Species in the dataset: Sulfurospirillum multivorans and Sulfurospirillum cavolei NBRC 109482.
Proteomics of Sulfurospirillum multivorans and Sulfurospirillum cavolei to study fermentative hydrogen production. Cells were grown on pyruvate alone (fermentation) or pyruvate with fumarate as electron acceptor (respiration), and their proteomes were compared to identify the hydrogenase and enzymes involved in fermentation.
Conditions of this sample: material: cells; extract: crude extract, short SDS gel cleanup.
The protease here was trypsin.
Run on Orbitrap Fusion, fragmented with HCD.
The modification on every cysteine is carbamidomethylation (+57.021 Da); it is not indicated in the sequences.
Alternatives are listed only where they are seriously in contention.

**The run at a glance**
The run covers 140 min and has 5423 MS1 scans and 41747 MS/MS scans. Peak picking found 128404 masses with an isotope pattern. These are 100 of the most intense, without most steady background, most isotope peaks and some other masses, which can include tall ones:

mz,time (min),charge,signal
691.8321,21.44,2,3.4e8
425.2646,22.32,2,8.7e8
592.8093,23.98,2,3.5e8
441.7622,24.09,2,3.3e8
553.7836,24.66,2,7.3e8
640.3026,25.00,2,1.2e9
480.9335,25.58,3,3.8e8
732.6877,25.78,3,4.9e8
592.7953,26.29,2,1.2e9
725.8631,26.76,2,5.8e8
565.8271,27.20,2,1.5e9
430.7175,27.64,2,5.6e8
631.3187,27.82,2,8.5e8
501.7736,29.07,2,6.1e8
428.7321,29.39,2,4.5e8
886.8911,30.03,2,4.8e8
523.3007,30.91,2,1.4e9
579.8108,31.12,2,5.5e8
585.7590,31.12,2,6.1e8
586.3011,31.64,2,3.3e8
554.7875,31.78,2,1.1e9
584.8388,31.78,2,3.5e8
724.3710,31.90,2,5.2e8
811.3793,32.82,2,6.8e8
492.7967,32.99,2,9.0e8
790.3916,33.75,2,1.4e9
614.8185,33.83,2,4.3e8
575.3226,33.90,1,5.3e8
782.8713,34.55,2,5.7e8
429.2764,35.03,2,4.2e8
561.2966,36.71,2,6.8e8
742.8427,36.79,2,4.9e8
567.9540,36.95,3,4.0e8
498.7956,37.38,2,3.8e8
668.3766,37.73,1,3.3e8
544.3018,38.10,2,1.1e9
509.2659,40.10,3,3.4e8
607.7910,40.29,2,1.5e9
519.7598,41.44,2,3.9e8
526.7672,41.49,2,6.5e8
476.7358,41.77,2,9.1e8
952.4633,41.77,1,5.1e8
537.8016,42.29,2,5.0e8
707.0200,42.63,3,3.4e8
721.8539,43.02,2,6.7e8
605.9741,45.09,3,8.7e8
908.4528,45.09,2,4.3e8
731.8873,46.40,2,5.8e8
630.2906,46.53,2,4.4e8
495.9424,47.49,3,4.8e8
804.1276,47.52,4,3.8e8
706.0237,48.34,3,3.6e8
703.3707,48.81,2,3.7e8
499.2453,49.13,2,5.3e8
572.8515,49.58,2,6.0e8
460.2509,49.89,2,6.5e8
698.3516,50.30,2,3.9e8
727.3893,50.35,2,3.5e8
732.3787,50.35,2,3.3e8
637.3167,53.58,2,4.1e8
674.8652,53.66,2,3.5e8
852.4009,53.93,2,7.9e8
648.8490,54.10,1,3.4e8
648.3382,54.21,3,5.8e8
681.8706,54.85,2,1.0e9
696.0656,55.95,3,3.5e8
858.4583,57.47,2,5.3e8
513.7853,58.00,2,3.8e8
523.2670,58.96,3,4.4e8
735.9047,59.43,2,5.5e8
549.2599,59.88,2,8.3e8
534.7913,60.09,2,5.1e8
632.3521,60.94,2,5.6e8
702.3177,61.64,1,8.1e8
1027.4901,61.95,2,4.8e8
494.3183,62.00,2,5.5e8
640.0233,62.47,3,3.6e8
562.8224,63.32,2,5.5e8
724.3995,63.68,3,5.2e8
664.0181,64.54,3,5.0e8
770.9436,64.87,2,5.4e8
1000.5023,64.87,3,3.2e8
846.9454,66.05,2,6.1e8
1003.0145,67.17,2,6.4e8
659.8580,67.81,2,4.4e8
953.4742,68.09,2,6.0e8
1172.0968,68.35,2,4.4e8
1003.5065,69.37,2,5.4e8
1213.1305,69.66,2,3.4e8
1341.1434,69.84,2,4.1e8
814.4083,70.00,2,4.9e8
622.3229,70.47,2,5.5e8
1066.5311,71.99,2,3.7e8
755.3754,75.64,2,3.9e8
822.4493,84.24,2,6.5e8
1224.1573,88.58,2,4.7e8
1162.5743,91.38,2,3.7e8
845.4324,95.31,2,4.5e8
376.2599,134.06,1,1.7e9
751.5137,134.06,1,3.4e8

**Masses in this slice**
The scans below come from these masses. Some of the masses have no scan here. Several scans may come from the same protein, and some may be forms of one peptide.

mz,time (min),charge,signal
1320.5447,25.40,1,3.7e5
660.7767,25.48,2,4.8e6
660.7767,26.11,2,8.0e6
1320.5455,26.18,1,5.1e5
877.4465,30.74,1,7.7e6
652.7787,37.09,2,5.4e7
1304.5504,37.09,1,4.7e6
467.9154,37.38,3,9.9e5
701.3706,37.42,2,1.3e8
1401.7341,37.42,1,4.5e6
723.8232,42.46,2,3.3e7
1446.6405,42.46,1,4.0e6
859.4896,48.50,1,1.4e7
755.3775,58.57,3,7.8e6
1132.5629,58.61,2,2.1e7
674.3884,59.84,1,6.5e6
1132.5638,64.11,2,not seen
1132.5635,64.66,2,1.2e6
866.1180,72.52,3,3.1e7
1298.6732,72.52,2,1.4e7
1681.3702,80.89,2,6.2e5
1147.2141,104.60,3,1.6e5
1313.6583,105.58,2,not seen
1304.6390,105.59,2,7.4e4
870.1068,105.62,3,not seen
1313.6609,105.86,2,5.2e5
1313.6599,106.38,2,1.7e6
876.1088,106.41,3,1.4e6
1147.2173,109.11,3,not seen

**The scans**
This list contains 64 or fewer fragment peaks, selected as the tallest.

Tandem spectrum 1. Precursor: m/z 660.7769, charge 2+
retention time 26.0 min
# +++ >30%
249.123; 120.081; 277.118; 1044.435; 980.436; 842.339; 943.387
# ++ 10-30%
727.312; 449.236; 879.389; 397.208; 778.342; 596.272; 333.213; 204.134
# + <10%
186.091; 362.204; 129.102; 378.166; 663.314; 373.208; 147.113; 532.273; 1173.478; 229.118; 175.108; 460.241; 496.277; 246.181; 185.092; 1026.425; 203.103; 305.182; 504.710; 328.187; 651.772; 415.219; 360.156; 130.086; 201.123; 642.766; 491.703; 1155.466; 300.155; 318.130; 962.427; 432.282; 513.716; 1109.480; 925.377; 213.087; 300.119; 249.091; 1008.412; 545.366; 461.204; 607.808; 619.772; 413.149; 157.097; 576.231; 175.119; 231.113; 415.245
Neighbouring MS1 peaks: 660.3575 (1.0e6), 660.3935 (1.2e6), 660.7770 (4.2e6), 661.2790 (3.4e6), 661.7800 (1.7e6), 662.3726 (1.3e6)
Annotation:
ion	m/z
y1	147.113
y2	204.134
y3	305.182
y4	362.204
y5	449.236
y6	596.272
y7	727.312
y8	842.339
y9	943.387
y10	1044.435
y11	1173.478
b2	277.118
b3	378.166
y1-H2O	129.102
y1-NH3	130.086
y6-CH4SO	532.273
y7-CH4SO	663.314
y8-CH4SO	778.342
y9-CH4SO	879.389
y9-H2O	925.377
y10-CH4SO	980.436
y10-H2O	1026.425
y10-H2O++	513.716
y11-CH4SO	1109.480
y11-H2O	1155.466
b3-H2O	360.156
b4-H2O	461.204
b5-H2O	576.231
a2	249.123
precursor-H2O++	651.772
int. TT-CO	175.108
int. TT-H2O	185.092
int. TT	203.103
int. TTD-H2O	300.119
int. TTD	318.130
immonium F	120.081
Top hit: FETTDMM[Oxidation]SGTGK
Est. probability: 98%

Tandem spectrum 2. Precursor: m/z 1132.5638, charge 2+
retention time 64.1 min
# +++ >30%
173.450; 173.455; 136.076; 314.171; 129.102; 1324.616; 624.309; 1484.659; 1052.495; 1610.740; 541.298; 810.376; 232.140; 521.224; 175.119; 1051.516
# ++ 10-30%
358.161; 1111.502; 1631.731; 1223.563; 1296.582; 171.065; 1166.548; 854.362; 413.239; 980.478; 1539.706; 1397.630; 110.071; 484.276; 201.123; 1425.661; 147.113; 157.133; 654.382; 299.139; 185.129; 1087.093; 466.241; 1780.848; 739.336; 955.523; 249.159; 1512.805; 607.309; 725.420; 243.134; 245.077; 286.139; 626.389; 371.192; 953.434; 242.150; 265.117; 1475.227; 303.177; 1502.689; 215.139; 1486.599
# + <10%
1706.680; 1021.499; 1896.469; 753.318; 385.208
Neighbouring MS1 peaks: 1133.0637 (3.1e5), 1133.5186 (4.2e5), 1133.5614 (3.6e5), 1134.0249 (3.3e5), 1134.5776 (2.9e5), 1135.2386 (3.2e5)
Annotation:
ion	m/z
y1	175.119
y2	232.140
y3	303.177
y4	466.241
y6	624.309
y7	739.336
y8	810.376
y10	980.478
y11	1051.516
y12	1166.548
y13	1223.563
y14	1324.616
y15	1425.661
y16	1539.706
y17	1610.740
y19	1780.848
b2	185.129
b3	314.171
b4	413.239
b5	484.276
b6	541.298
b7	654.382
b8	725.420
a2	157.133
a7	626.389
int. IE-CO	215.139
int. AGL	242.150
int. IE	243.134
int. TY	265.117
immonium Y	136.076
Top hit: AIEVAGLANTTGDAGIADGTYAGR
Est. probability: 99%

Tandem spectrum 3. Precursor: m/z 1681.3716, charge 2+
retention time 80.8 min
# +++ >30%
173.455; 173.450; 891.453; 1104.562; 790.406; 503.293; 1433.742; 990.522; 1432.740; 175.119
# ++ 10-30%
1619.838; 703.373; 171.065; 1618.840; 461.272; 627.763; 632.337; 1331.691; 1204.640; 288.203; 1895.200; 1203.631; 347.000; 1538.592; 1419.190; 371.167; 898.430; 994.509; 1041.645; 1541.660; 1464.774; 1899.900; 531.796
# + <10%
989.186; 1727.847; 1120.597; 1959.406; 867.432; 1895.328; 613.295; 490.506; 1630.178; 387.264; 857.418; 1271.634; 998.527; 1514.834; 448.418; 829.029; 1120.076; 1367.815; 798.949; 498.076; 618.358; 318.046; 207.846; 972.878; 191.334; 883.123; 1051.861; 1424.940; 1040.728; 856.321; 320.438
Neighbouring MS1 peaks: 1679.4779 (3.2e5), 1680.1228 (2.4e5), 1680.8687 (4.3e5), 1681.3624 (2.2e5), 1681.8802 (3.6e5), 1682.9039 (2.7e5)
Annotation:
ion	m/z
y1	175.119
y2	288.203
y4	503.293
y5	632.337
y6	703.373
y7	790.406
y8	891.453
y9	990.522
y10	1104.562
y11	1203.631
y12	1331.691
y13	1432.740
y15	1618.840
b10	998.527
b9-H2O	867.432
int. QNQ	371.167
y11 13C	1204.640
y13 13C	1433.742
y15 13C	1619.838
Top hit: ASIGSVQNQLESTISNISVTQVNVTSAESQIR picked at isotope +1
Est. probability: 90%

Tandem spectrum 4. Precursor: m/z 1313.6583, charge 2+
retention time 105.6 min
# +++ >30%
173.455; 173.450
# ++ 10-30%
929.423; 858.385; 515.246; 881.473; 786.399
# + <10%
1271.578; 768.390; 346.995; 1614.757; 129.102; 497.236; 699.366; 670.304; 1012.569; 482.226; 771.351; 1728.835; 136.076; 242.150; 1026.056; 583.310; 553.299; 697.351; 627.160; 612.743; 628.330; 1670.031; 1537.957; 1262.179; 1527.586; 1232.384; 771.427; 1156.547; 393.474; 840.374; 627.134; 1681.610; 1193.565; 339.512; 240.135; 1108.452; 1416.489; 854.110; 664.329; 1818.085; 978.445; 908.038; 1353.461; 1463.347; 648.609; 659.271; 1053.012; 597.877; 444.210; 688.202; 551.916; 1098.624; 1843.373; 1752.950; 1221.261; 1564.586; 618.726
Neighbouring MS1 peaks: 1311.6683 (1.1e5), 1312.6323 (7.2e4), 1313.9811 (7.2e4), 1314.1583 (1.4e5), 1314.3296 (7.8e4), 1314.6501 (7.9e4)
Annotation:
ion	m/z
y4	482.226
y6	670.304
y7	771.351
y8	858.385
y9	929.423
y11	1156.547
y12	1271.578
y15	1614.757
b5	515.246
b6	628.330
b7	699.366
b8	786.399
b10	1012.569
y1-H2O	129.102
y8-H2O	840.374
b5-H2O	497.236
b8-H2O	768.390
b9-H2O	881.473
int. LQSD	444.210
immonium Y	136.076
Top hit: ALQSDIASLLTELDNIASTTSYN[Deamidated]GK
Est. probability: 90%

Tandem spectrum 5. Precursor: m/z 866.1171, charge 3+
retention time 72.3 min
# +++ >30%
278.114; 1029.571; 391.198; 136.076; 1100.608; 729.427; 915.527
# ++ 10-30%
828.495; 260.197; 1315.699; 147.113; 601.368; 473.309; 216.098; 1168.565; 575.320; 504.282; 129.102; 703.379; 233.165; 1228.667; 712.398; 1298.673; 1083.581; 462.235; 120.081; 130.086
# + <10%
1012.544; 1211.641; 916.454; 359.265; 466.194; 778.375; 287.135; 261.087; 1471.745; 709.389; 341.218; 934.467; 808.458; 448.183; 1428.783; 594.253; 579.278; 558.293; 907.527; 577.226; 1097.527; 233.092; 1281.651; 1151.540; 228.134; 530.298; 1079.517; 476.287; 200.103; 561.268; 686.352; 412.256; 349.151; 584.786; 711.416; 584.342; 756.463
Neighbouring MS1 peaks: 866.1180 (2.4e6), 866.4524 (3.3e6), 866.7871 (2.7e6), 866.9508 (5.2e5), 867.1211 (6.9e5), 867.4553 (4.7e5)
Annotation:
ion	m/z
y1	147.113
y2	260.197
y3	359.265
y4	473.309
y5	601.368
y6	729.427
y7	828.495
y8	915.527
y9	1029.571
y10	1100.608
y11	1228.667
y12	1315.699
y13	1428.783
b2	278.114
b3	391.198
b4	504.282
b5	575.320
b6	703.379
b9	934.467
b10	1097.527
b11	1168.565
b12	1281.651
y1-H2O	129.102
y1-NH3	130.086
y5-NH3	584.342
y6-NH3	712.398
y9-NH3	1012.544
y10-NH3	1083.581
y11-NH3	1211.641
y12-NH3	1298.673
b2-NH3	261.087
b5-NH3	558.293
b6-NH3	686.352
b9-H2O	916.454
b10-H2O	1079.517
b11-NH3	1151.540
a4	476.287
int. AQ	200.103
int. QS	216.098
int. NI	228.134
int. AQS	287.135
int. NIL	341.218
int. NILA	412.256
immonium Y	136.076
Top hit: YNILAQSGSYALSQANSVQQNVLK
Est. probability: 99%

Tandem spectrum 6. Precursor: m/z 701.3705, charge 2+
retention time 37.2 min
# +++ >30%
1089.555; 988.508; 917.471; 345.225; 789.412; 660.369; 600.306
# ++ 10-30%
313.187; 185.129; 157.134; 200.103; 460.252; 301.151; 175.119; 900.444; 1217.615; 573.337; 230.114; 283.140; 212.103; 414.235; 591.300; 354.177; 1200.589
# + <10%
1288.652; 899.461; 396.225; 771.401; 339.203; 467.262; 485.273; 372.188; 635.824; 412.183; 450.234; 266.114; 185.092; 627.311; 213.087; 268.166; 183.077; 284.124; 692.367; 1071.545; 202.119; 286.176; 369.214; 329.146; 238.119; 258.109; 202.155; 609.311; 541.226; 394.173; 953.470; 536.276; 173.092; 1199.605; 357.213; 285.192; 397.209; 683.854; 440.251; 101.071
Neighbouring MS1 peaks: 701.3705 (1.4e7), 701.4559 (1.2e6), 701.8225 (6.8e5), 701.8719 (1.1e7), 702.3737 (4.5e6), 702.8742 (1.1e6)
Annotation:
ion	m/z
y1	175.119
y3	345.225
y4	460.252
y5	573.337
y6	660.369
y7	789.412
y8	917.471
y9	988.508
y10	1089.555
y11	1217.615
y11++	609.311
y12	1288.652
b2	185.129
b3	313.187
b4	414.235
b5	485.273
y7-H2O	771.401
y8-H2O	899.461
y8-NH3	900.444
y8-H2O++	450.234
y10-H2O	1071.545
y10-H2O++	536.276
y11-H2O	1199.605
y11-NH3	1200.589
y11-H2O++	600.306
y12-H2O++	635.824
b4-H2O	396.225
b4-NH3	397.209
b5-H2O	467.262
a2	157.134
a3	285.192
precursor-H2O++	692.367
int. TA	173.092
int. AQ	200.103
int. QT-CO	202.119
int. QT-H2O	212.103
int. QT	230.114
int. QE	258.109
int. AQT-H2O	283.140
int. AQT	301.151
int. AQE	329.146
int. AQTA	372.188
immonium Q	101.071
Top hit: IAQTAQESLDGIR
Est. probability: 99%

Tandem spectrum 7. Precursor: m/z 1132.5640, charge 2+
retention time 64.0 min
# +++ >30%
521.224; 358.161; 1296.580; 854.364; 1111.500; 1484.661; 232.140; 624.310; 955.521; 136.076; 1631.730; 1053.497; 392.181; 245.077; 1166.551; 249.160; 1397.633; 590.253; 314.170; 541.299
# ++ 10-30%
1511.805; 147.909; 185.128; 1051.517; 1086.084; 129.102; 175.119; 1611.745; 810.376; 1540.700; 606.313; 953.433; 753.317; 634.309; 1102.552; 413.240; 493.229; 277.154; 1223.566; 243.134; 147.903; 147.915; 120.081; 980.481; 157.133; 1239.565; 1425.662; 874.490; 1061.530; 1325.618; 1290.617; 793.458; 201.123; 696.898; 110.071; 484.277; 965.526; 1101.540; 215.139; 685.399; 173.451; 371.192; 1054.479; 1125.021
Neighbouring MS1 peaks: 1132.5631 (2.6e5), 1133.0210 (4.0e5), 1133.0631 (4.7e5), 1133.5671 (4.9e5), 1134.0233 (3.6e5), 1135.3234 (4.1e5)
The same precursor as scan 2 and at about the same time. The peaks in common include that scan's y2, y6, y8, y10, y11, y12, y13 and y15.
Annotation:
ion	m/z
y1	175.119
y2	232.140
y6	624.310
y8	810.376
y10	980.481
y11	1051.517
y12	1166.551
y13	1223.566
y15	1425.662
b2	185.128
b3	314.170
b4	413.240
b5	484.277
b6	541.299
a2	157.133
immonium Y	136.076
Top hit: AIEVAGLANTTGDAGIADGTYAGR
Est. probability: 99%

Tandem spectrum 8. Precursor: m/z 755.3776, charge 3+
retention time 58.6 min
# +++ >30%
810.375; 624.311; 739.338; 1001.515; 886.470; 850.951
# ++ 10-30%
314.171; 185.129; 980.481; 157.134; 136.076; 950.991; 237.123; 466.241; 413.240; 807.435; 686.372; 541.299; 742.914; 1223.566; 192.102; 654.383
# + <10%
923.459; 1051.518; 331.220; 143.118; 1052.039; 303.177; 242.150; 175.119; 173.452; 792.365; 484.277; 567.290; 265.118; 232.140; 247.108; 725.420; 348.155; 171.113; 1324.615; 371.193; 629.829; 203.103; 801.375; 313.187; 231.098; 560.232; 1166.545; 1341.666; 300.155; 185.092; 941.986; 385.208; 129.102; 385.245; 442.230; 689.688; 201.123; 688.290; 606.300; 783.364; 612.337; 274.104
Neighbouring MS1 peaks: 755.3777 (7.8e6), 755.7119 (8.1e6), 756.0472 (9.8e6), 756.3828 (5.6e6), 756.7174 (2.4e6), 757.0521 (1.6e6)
The same neutral mass as scan 2, at another charge, but 6 min earlier. Shared peaks include scan 2's y6, y7, y8, y10, y11, y12, y13 and y14.
Annotation:
ion	m/z
y1	175.119
y2	232.140
y3	303.177
y4	466.241
y5	567.290
y6	624.311
y7	739.338
y8	810.375
y9	923.459
y10	980.481
y11	1051.518
y12	1166.545
y13	1223.566
y14	1324.615
b2	185.129
b3	314.171
b4	413.240
b5	484.277
b6	541.299
b7	654.383
b8	725.420
b15	1341.666
y6-H2O	606.300
y8-H2O	792.365
a2	157.134
a4	385.245
int. VA-CO	143.118
int. VA	171.113
int. TT-H2O	185.092
int. TT	203.103
int. TY-CO	237.123
int. AGL	242.150
int. TY-H2O	247.108
int. TY	265.118
int. TGD	274.104
int. EVA	300.155
int. AGLA	313.187
immonium Y	136.076
Top hit: AIEVAGLANTTGDAGIADGTYAGR
Est. probability: 99%

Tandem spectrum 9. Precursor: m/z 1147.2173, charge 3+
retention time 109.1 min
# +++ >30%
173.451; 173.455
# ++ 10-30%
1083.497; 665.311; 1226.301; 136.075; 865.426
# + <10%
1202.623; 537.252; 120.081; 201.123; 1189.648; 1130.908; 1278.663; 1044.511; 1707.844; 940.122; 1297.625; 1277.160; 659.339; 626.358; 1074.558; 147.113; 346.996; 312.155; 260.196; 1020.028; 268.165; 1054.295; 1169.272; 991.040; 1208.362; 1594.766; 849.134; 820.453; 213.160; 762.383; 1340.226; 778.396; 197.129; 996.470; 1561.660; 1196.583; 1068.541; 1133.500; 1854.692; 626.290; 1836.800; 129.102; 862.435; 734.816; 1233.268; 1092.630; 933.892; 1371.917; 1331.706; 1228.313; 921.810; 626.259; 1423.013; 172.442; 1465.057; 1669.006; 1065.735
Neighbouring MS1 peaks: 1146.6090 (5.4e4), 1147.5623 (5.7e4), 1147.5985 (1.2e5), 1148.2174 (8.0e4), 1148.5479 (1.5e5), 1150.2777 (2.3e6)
Annotation:
ion	m/z
y1	147.113
y5	537.252
y7	665.311
y8	778.396
y9	865.426
y10	996.470
y11	1083.497
y12	1196.583
b2	201.123
y1-H2O	129.102
b11-NH3	1133.500
immonium F	120.081
immonium Y	136.075
Top hit: SLLSGNFTNSEFQIGAYANQTISMSIGATSSDK
Est. probability: 90%

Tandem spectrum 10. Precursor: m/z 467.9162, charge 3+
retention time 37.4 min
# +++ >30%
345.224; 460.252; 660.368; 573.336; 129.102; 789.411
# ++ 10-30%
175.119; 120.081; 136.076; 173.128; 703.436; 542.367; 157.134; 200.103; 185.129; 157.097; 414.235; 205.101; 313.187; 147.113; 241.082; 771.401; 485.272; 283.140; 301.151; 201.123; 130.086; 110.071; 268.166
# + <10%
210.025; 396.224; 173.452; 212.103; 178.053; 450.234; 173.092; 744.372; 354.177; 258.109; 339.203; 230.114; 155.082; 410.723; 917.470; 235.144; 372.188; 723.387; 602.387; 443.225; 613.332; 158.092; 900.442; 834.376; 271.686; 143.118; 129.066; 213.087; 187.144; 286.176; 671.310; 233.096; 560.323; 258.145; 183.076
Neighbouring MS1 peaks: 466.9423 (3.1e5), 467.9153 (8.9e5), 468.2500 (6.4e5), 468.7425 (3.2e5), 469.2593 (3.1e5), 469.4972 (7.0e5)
Same neutral mass as scan 6, in a different charge state and at about the same time. Recurring here: that scan's b5, y1, y3, y4, y5, y6, y7 and y8.
Annotation:
ion	m/z
y1	175.119
y3	345.224
y4	460.252
y5	573.336
y6	660.368
y7	789.411
y8	917.470
b2	185.129
b3	313.187
b4	414.235
b5	485.272
b6	613.332
y1-NH3	158.092
y4-NH3	443.225
y7-H2O	771.401
y8-NH3	900.442
y8-H2O++	450.234
b4-H2O	396.224
a2	157.134
int. TA-H2O	155.082
int. TA	173.092
int. SL-CO	173.128
int. AQ	200.103
int. SL	201.123
int. QT-H2O	212.103
int. QT	230.114
int. QE	258.109
int. AQT-H2O	283.140
int. AQT	301.151
int. AQTA	372.188
Top hit: IAQTAQESLDGIR
Est. probability: 99%

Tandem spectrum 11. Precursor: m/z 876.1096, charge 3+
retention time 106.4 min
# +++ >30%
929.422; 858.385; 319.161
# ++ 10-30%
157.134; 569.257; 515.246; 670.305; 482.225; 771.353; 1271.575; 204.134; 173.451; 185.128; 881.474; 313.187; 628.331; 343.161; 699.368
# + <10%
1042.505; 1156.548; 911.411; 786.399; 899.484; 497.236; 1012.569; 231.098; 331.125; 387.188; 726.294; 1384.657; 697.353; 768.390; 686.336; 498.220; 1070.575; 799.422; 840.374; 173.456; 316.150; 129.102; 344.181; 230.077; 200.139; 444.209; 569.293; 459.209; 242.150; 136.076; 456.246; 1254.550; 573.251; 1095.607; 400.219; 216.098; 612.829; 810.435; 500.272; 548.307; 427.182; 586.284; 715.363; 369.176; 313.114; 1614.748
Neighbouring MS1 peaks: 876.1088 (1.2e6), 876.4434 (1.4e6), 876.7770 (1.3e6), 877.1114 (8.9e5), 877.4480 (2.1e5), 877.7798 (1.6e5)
The same neutral mass as scan 4, in a different charge state. Shared peaks include scan 4's y4, y6, y7, y8, y9, y11, y12 and y15.
Annotation:
ion	m/z
y2	204.134
y3	319.161
y4	482.225
y5	569.257
y6	670.305
y7	771.353
y8	858.385
y9	929.422
y10	1042.505
y11	1156.548
y12	1271.575
y13	1384.657
y15	1614.748
b2	185.128
b3	313.187
b4	400.219
b5	515.246
b6	628.331
b7	699.368
b8	786.399
b9	899.484
b10	1012.569
y1-H2O	129.102
y8-H2O	840.374
y9-H2O	911.411
y12-NH3	1254.550
b5-H2O	497.236
b5-NH3	498.220
b8-H2O	768.390
b9-H2O	881.474
b11-H2O	1095.607
a2	157.134
int. QS	216.098
int. DN	230.077
int. TE	231.098
int. LQ	242.150
int. QSD-H2O	313.114
int. SDI	316.150
int. QSD	331.125
int. LDN	343.161
int. LTE	344.181
int. SDIA	387.188
int. LQSD	444.209
int. LDNI	456.246
int. TELD	459.209
immonium Y	136.076
Top hit: ALQSDIASLLTELDNIASTTSYN[Deamidated]GK
Est. probability: 99%

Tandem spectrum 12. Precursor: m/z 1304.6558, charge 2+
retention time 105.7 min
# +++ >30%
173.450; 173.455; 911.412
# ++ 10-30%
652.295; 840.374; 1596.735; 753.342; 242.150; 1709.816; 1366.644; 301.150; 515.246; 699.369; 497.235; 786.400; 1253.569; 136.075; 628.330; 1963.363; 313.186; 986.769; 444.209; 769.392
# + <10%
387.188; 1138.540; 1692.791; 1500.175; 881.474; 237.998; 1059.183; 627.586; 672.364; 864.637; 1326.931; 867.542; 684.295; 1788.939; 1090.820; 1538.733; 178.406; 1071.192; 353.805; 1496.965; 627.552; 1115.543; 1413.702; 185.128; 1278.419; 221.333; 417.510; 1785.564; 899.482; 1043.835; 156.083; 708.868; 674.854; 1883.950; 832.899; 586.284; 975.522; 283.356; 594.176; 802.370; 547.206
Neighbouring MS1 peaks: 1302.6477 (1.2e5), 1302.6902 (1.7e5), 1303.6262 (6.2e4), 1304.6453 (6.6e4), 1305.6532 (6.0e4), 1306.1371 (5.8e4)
Against scan 4, this peptide measures about 18.01 Da lighter. The peaks in common include scan 4's b5, b6, b7 and b8. Moved by the same mass: scan 4's y6 to 652.295, y7 to 753.342, y8 to 840.374, y9 to 911.412, y11 to 1138.540.
Annotation:
ion	m/z
y3	301.150
y6	652.295
y7	753.342
y8	840.374
y9	911.412
y11	1138.540
y12	1253.569
y13	1366.644
y15	1596.735
y16	1709.816
b2	185.128
b3	313.186
b5	515.246
b6	628.330
b7	699.369
b8	786.400
b9	899.482
y16-NH3	1692.791
b5-H2O	497.235
b9-H2O	881.474
int. SDIA	387.188
int. LQSD	444.209
immonium Y	136.075
Top hit: ALQSDIASLLTELDNIASTTSYN[Ammonia-loss]GK
Est. probability: 70%

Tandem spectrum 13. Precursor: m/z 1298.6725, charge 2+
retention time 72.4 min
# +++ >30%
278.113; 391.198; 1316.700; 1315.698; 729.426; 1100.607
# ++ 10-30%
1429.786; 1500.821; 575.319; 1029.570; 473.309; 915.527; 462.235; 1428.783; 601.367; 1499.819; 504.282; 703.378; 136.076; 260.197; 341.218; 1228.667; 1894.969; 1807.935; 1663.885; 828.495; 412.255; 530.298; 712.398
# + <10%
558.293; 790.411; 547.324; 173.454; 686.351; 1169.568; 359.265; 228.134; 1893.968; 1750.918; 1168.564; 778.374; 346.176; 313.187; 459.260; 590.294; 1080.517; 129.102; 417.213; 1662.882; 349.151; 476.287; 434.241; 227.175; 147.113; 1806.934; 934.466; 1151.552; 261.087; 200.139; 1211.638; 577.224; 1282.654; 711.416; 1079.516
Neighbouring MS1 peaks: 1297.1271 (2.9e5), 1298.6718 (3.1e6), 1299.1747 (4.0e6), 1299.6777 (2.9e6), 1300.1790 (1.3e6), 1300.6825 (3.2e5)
The same neutral mass as scan 5, at another charge and at about the same time. Shared peaks include scan 5's y6, y7, y8, y9, y10, y11, y12 and y13.
Annotation:
ion	m/z
y1	147.113
y2	260.197
y3	359.265
y4	473.309
y5	601.367
y6	729.426
y7	828.495
y8	915.527
y9	1029.570
y10	1100.607
y11	1228.667
y12	1315.698
y13	1428.783
y14	1499.819
y15	1662.882
y17	1806.934
y18	1893.968
b2	278.113
b3	391.198
b4	504.282
b5	575.319
b6	703.378
b7	790.411
b9	934.466
b11	1168.564
y1-H2O	129.102
y6-NH3	712.398
y11-NH3	1211.638
b2-NH3	261.087
b5-NH3	558.293
b6-NH3	686.351
b10-H2O	1079.516
a4	476.287
a5	547.324
int. NI-CO	200.139
int. IL	227.175
int. NI	228.134
int. LAQ	313.187
int. NIL	341.218
int. NILA	412.255
immonium Y	136.076
b10-H2O 13C	1080.517
b11 13C	1169.568
y12 13C	1316.700
y13 13C	1429.786
y14 13C	1500.821
y18 13C	1894.969
Top hit: YNILAQSGSYALSQANSVQQNVLK
Est. probability: 99%

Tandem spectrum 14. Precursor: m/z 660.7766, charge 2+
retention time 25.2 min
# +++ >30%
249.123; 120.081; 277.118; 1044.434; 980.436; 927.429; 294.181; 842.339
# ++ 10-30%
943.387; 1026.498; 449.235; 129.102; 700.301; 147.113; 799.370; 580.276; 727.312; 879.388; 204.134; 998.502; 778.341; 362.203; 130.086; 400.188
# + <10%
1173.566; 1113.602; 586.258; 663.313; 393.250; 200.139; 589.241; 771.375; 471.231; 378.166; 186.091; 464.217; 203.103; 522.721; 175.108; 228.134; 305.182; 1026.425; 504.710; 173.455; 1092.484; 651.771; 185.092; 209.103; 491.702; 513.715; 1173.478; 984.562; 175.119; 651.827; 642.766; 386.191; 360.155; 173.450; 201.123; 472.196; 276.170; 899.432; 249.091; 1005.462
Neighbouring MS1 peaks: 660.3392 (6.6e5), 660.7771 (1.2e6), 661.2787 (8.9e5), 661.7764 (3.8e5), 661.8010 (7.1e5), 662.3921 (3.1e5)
The same precursor as scan 1. A modification may sit on another residue here, which would move the fragments between the two sites. Recurring here: scan 1's y3, y4, y5, y7, y8, y9, y10 and y11.
Annotation:
ion	m/z
y1	147.113
y2	204.134
y3	305.182
y4	362.203
y5	449.235
y6	580.276
y7	727.312
y8	842.339
y9	943.387
y9++	472.196
y10	1044.434
y10++	522.721
y11	1173.478
b2	277.118
b3	378.166
y1-H2O	129.102
y1-NH3	130.086
y7-CH4SO	663.313
y8-CH4SO	778.341
y9-CH4SO	879.388
y10-CH4SO	980.436
y10-H2O	1026.425
y10-H2O++	513.715
b3-H2O	360.155
a2	249.123
precursor-H2O++	651.771
int. TT-CO	175.108
int. TT-H2O	185.092
int. TT	203.103
immonium F	120.081
Top hit: FETTDM[Oxidation]MSGTGK
Est. probability: 95%

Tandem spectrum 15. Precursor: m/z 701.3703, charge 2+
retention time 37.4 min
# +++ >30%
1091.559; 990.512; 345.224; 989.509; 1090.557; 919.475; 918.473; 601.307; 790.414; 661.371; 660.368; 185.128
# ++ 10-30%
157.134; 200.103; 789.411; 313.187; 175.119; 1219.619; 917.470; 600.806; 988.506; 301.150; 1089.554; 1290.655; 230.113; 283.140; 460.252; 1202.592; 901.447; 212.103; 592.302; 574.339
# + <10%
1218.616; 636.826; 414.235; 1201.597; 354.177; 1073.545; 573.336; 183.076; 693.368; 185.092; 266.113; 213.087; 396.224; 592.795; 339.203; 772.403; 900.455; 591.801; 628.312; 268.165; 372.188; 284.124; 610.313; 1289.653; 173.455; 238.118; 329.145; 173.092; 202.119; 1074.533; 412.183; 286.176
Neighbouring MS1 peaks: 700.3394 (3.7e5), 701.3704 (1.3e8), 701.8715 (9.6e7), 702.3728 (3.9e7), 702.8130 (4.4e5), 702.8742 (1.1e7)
Same precursor as scan 6 and at about the same time. Shared peaks include scan 6's y3, y4, y5, y6, y7, y8, y9 and y10.
Annotation:
ion	m/z
y1	175.119
y3	345.224
y4	460.252
y5	573.336
y6	660.368
y7	789.411
y8	917.470
y9	988.506
y10	1089.554
b2	185.128
b3	313.187
b4	414.235
b4-H2O	396.224
a2	157.134
int. AQT-H2O	283.140
int. AQT	301.150
int. AQE	329.145
int. AQTA	372.188
Top hit: IAQTAQESLDGIR
Est. probability: 99%

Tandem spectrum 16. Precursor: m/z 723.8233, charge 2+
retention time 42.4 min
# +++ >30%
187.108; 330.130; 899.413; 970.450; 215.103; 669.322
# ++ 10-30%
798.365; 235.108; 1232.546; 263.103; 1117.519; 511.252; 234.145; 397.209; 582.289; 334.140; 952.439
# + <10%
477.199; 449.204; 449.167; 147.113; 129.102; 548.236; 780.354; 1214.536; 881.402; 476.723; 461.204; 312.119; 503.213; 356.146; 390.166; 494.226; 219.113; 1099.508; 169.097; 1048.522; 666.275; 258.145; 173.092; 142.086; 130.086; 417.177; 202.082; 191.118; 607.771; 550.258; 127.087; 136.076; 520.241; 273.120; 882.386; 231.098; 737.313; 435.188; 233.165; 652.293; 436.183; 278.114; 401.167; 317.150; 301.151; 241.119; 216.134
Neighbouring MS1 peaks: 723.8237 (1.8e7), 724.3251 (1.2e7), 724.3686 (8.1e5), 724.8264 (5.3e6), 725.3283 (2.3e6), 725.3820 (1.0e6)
Annotation:
ion	m/z
y1	147.113
y2	234.145
y3	397.209
y4	511.252
y5	582.289
y6	669.322
y7	798.365
y8	899.413
y9	970.450
y10	1117.519
y11	1232.546
b2	215.103
b3	330.130
b4	477.199
b5	548.236
y1-H2O	129.102
y1-NH3	130.086
y2-H2O	216.134
y4-NH3	494.226
y6-NH3	652.293
y7-H2O	780.354
y8-H2O	881.402
y8-NH3	882.386
y9-H2O	952.439
y9-H2O++	476.723
y10-H2O	1099.508
y10-H2O++	550.258
y11-H2O	1214.536
y11-H2O++	607.771
b3-H2O	312.119
a2	187.108
a4	449.204
a5	520.241
int. AT	173.092
int. FA-CO	191.118
int. FA	219.113
int. TE	231.098
int. DF-CO	235.108
int. DF	263.103
int. SAN	273.120
int. NY	278.114
int. DFA	334.140
int. DFAT	435.188
int. SANY	436.183
immonium Y	136.076
Top hit: DVDFATESANYSK
Est. probability: 99%

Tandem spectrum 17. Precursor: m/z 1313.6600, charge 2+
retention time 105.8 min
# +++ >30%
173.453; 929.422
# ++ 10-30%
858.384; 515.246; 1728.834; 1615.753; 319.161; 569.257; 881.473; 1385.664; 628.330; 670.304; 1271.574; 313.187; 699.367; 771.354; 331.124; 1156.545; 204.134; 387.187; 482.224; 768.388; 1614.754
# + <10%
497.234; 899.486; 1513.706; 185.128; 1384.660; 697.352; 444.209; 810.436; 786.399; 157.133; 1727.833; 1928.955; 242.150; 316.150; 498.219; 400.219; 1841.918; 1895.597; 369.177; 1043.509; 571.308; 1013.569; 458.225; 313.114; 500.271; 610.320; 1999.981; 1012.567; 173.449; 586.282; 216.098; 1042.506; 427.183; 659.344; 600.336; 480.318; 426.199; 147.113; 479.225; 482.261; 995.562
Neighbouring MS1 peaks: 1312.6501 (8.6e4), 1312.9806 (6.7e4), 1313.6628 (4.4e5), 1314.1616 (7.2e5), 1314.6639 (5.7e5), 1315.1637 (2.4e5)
The same neutral mass as scan 11, in a different charge state. The peaks in common include scan 11's y7, y8, y9, y10, y11, y12, y13 and y15.
Annotation:
ion	m/z
y1	147.113
y2	204.134
y3	319.161
y4	482.224
y5	569.257
y6	670.304
y7	771.354
y8	858.384
y9	929.422
y10	1042.506
y11	1156.545
y12	1271.574
y13	1384.660
y14	1513.706
y15	1614.754
y16	1727.833
b2	185.128
b3	313.187
b4	400.219
b5	515.246
b6	628.330
b7	699.367
b8	786.399
b9	899.486
b10	1012.567
b5-H2O	497.234
b5-NH3	498.219
b6-H2O	610.320
b8-H2O	768.388
b9-H2O	881.473
a2	157.133
a6	600.336
int. QS	216.098
int. LQ	242.150
int. QSD-H2O	313.114
int. SDI	316.150
int. QSD	331.124
int. SDIA	387.187
int. LQSD	444.209
b10 13C	1013.569
y15 13C	1615.753
Top hit: ALQSDIASLLTELDNIASTTSYN[Deamidated]GK
Est. probability: 99%

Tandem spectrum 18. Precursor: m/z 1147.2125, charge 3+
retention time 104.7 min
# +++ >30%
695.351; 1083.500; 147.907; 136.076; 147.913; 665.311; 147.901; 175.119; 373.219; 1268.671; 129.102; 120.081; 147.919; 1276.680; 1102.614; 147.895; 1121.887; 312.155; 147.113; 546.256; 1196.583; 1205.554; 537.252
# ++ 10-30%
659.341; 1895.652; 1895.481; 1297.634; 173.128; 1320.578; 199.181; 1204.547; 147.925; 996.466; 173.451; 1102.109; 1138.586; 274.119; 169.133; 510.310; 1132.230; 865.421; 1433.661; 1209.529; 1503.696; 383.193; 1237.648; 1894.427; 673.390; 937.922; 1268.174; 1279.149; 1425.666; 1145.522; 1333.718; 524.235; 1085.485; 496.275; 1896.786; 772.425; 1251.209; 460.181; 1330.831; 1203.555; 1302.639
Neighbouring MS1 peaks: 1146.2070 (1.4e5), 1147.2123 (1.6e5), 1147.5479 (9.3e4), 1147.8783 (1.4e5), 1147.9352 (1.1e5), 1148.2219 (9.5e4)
Same precursor as scan 9, but 4 min earlier. Recurring here: that scan's y1, y5, y7, y9, y10, y11 and y12.
Annotation:
ion	m/z
y1	147.113
y5	537.252
y7	665.311
y9	865.421
y10	996.466
y11	1083.500
y12	1196.583
y13	1297.634
b13	1425.666
y1-H2O	129.102
a2	173.128
immonium F	120.081
immonium Y	136.076
Top hit: SLLSGNFTNSEFQIGAYANQTISMSIGATSSDK
Est. probability: 90%

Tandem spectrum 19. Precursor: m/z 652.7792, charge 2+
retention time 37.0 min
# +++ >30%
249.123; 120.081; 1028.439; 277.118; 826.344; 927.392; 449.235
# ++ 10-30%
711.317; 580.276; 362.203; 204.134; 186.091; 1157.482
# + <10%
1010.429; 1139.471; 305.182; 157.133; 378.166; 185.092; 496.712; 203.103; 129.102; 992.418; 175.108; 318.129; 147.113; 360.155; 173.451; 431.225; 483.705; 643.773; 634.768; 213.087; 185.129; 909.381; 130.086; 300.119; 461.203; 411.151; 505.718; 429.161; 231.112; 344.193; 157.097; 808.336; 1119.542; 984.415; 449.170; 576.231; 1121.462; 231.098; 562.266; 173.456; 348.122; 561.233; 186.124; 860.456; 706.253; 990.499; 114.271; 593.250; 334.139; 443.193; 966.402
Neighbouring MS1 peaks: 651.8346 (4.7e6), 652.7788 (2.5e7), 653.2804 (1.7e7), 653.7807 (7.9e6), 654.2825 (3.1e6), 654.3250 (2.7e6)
Compared with scan 14, the neutral mass is about 15.99 Da lighter. The peaks in common include scan 14's b2, b3, y1, y2, y3, y4, y5 and y6. Shifted by that mass: scan 14's y7 to 711.317, y8 to 826.344, y9 to 927.392, y10 to 1028.439, y11 to 1157.482.
Annotation:
ion	m/z
y1	147.113
y2	204.134
y3	305.182
y4	362.203
y5	449.235
y6	580.276
y7	711.317
y8	826.344
y9	927.392
y10	1028.439
y11	1157.482
b2	277.118
b3	378.166
y1-H2O	129.102
y1-NH3	130.086
y2-H2O	186.124
y4-H2O	344.193
y5-H2O	431.225
y6-H2O	562.266
y8-H2O	808.336
y9-H2O	909.381
y10-H2O	1010.429
y10-H2O++	505.718
y11-H2O	1139.471
b3-H2O	360.155
b4-H2O	461.203
b5-H2O	576.231
a2	249.123
precursor-H2O++	643.773
int. TT-CO	175.108
int. TT-H2O	185.092
int. TT	203.103
int. ET-H2O	213.087
int. ET	231.098
int. TTD-H2O	300.119
int. TTD	318.129
int. TDM	348.122
int. TTDM	449.170
immonium F	120.081
Top hit: FETTDMMSGTGK
Est. probability: 99%

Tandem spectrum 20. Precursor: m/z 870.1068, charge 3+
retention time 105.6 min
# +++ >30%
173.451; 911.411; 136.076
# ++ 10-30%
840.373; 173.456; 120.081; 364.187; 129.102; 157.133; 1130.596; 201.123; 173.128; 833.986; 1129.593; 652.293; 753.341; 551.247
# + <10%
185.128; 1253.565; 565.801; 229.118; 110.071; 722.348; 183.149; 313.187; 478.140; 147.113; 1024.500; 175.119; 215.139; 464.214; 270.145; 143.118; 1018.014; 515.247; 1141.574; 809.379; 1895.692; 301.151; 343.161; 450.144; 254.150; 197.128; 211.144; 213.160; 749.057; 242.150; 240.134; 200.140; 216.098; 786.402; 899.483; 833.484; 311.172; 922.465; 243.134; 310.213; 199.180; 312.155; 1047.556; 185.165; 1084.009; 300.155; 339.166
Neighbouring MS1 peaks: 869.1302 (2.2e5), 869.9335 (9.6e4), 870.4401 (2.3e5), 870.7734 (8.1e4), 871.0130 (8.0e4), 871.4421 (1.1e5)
Relative to scan 4, this peptide measures about 18.00 Da lighter. Shared peaks include scan 4's b5 and b8. Moved by the same mass: that scan's y4 to 464.214, y6 to 652.293, y7 to 753.341, y8 to 840.373, y9 to 911.411.
Annotation:
ion	m/z
y1	147.113
y3	301.151
y4	464.214
y5	551.247
y6	652.293
y7	753.341
y8	840.373
y9	911.411
y10	1024.500
y12	1253.565
b2	185.128
b3	313.187
b5	515.247
b8	786.402
b9	899.483
y1-H2O	129.102
a2	157.133
int. DIA	300.155
int. LDN	343.161
immonium Y	136.076
Top hit: ALQSDIASLLTELDNIASTTSYN[Ammonia-loss]GK
Est. probability: 70%

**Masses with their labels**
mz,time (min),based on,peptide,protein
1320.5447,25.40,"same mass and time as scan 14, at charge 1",FETTDM[Oxidation]MSGTGK,Flagellin (A0AA86AP01)
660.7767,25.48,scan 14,FETTDM[Oxidation]MSGTGK,Flagellin (A0AA86AP01)
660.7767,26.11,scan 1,FETTDMM[Oxidation]SGTGK,Flagellin (A0AA86AP01)
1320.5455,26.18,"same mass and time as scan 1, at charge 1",FETTDMM[Oxidation]SGTGK,Flagellin (A0AA86AP01)
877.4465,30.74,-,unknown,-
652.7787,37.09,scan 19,FETTDMMSGTGK,Flagellin (A0AA86AP01)
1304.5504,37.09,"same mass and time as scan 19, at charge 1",FETTDMMSGTGK,Flagellin (A0AA86AP01)
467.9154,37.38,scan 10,IAQTAQESLDGIR,Flagellin (A0AA86AP01)
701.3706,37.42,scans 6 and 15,IAQTAQESLDGIR,Flagellin (A0AA86AP01)
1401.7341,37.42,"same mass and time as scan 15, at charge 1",IAQTAQESLDGIR,Flagellin (A0AA86AP01)
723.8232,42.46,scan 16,DVDFATESANYSK,Flagellin (A0AA86AP01)
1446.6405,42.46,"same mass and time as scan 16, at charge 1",DVDFATESANYSK,Flagellin (A0AA86AP01)
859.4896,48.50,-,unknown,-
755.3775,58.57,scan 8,AIEVAGLANTTGDAGIADGTYAGR,Flagellin (A0AA86AP01)
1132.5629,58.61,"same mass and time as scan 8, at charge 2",AIEVAGLANTTGDAGIADGTYAGR,Flagellin (A0AA86AP01)
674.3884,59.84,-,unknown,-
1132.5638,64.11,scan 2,AIEVAGLANTTGDAGIADGTYAGR,Flagellin (A0AA86AP01)
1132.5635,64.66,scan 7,AIEVAGLANTTGDAGIADGTYAGR,Flagellin (A0AA86AP01)
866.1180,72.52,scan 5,YNILAQSGSYALSQANSVQQNVLK,Flagellin (A0AA86AP01)
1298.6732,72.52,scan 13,YNILAQSGSYALSQANSVQQNVLK,Flagellin (A0AA86AP01)
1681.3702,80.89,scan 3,ASIGSVQNQLESTISNISVTQVNVTSAESQIR picked at isotope +1,Flagellin (A0AA86AP01)
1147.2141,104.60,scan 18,SLLSGNFTNSEFQIGAYANQTISMSIGATSSDK,Flagellin (A0AA86AP01)
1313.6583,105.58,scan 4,ALQSDIASLLTELDNIASTTSYN[Deamidated]GK,Flagellin (A0AA86AP01)
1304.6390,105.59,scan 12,ALQSDIASLLTELDNIASTTSYN[Ammonia-loss]GK (uncertain),"Flagellin (A0AA86AP01), if the peptide is right"
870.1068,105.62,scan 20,ALQSDIASLLTELDNIASTTSYN[Ammonia-loss]GK (uncertain),"Flagellin (A0AA86AP01), if the peptide is right"
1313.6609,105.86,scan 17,ALQSDIASLLTELDNIASTTSYN[Deamidated]GK,Flagellin (A0AA86AP01)
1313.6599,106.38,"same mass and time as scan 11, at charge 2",ALQSDIASLLTELDNIASTTSYN[Deamidated]GK,Flagellin (A0AA86AP01)
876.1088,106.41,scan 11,ALQSDIASLLTELDNIASTTSYN[Deamidated]GK,Flagellin (A0AA86AP01)
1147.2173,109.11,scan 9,SLLSGNFTNSEFQIGAYANQTISMSIGATSSDK,Flagellin (A0AA86AP01)

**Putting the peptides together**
- Scans 1, 2, 3, 4, 5, 6, 7, 8, 9, 10, 11, 13, 14, 15, 16, 17, 18 and 19: 8 peptides of Flagellin (SMUL_3194, A0AA86AP01). These scans cover residues 111-168, 174-185, 305-328 and 409-490 of its 493 residues. Scans 12 and 20 may belong here too.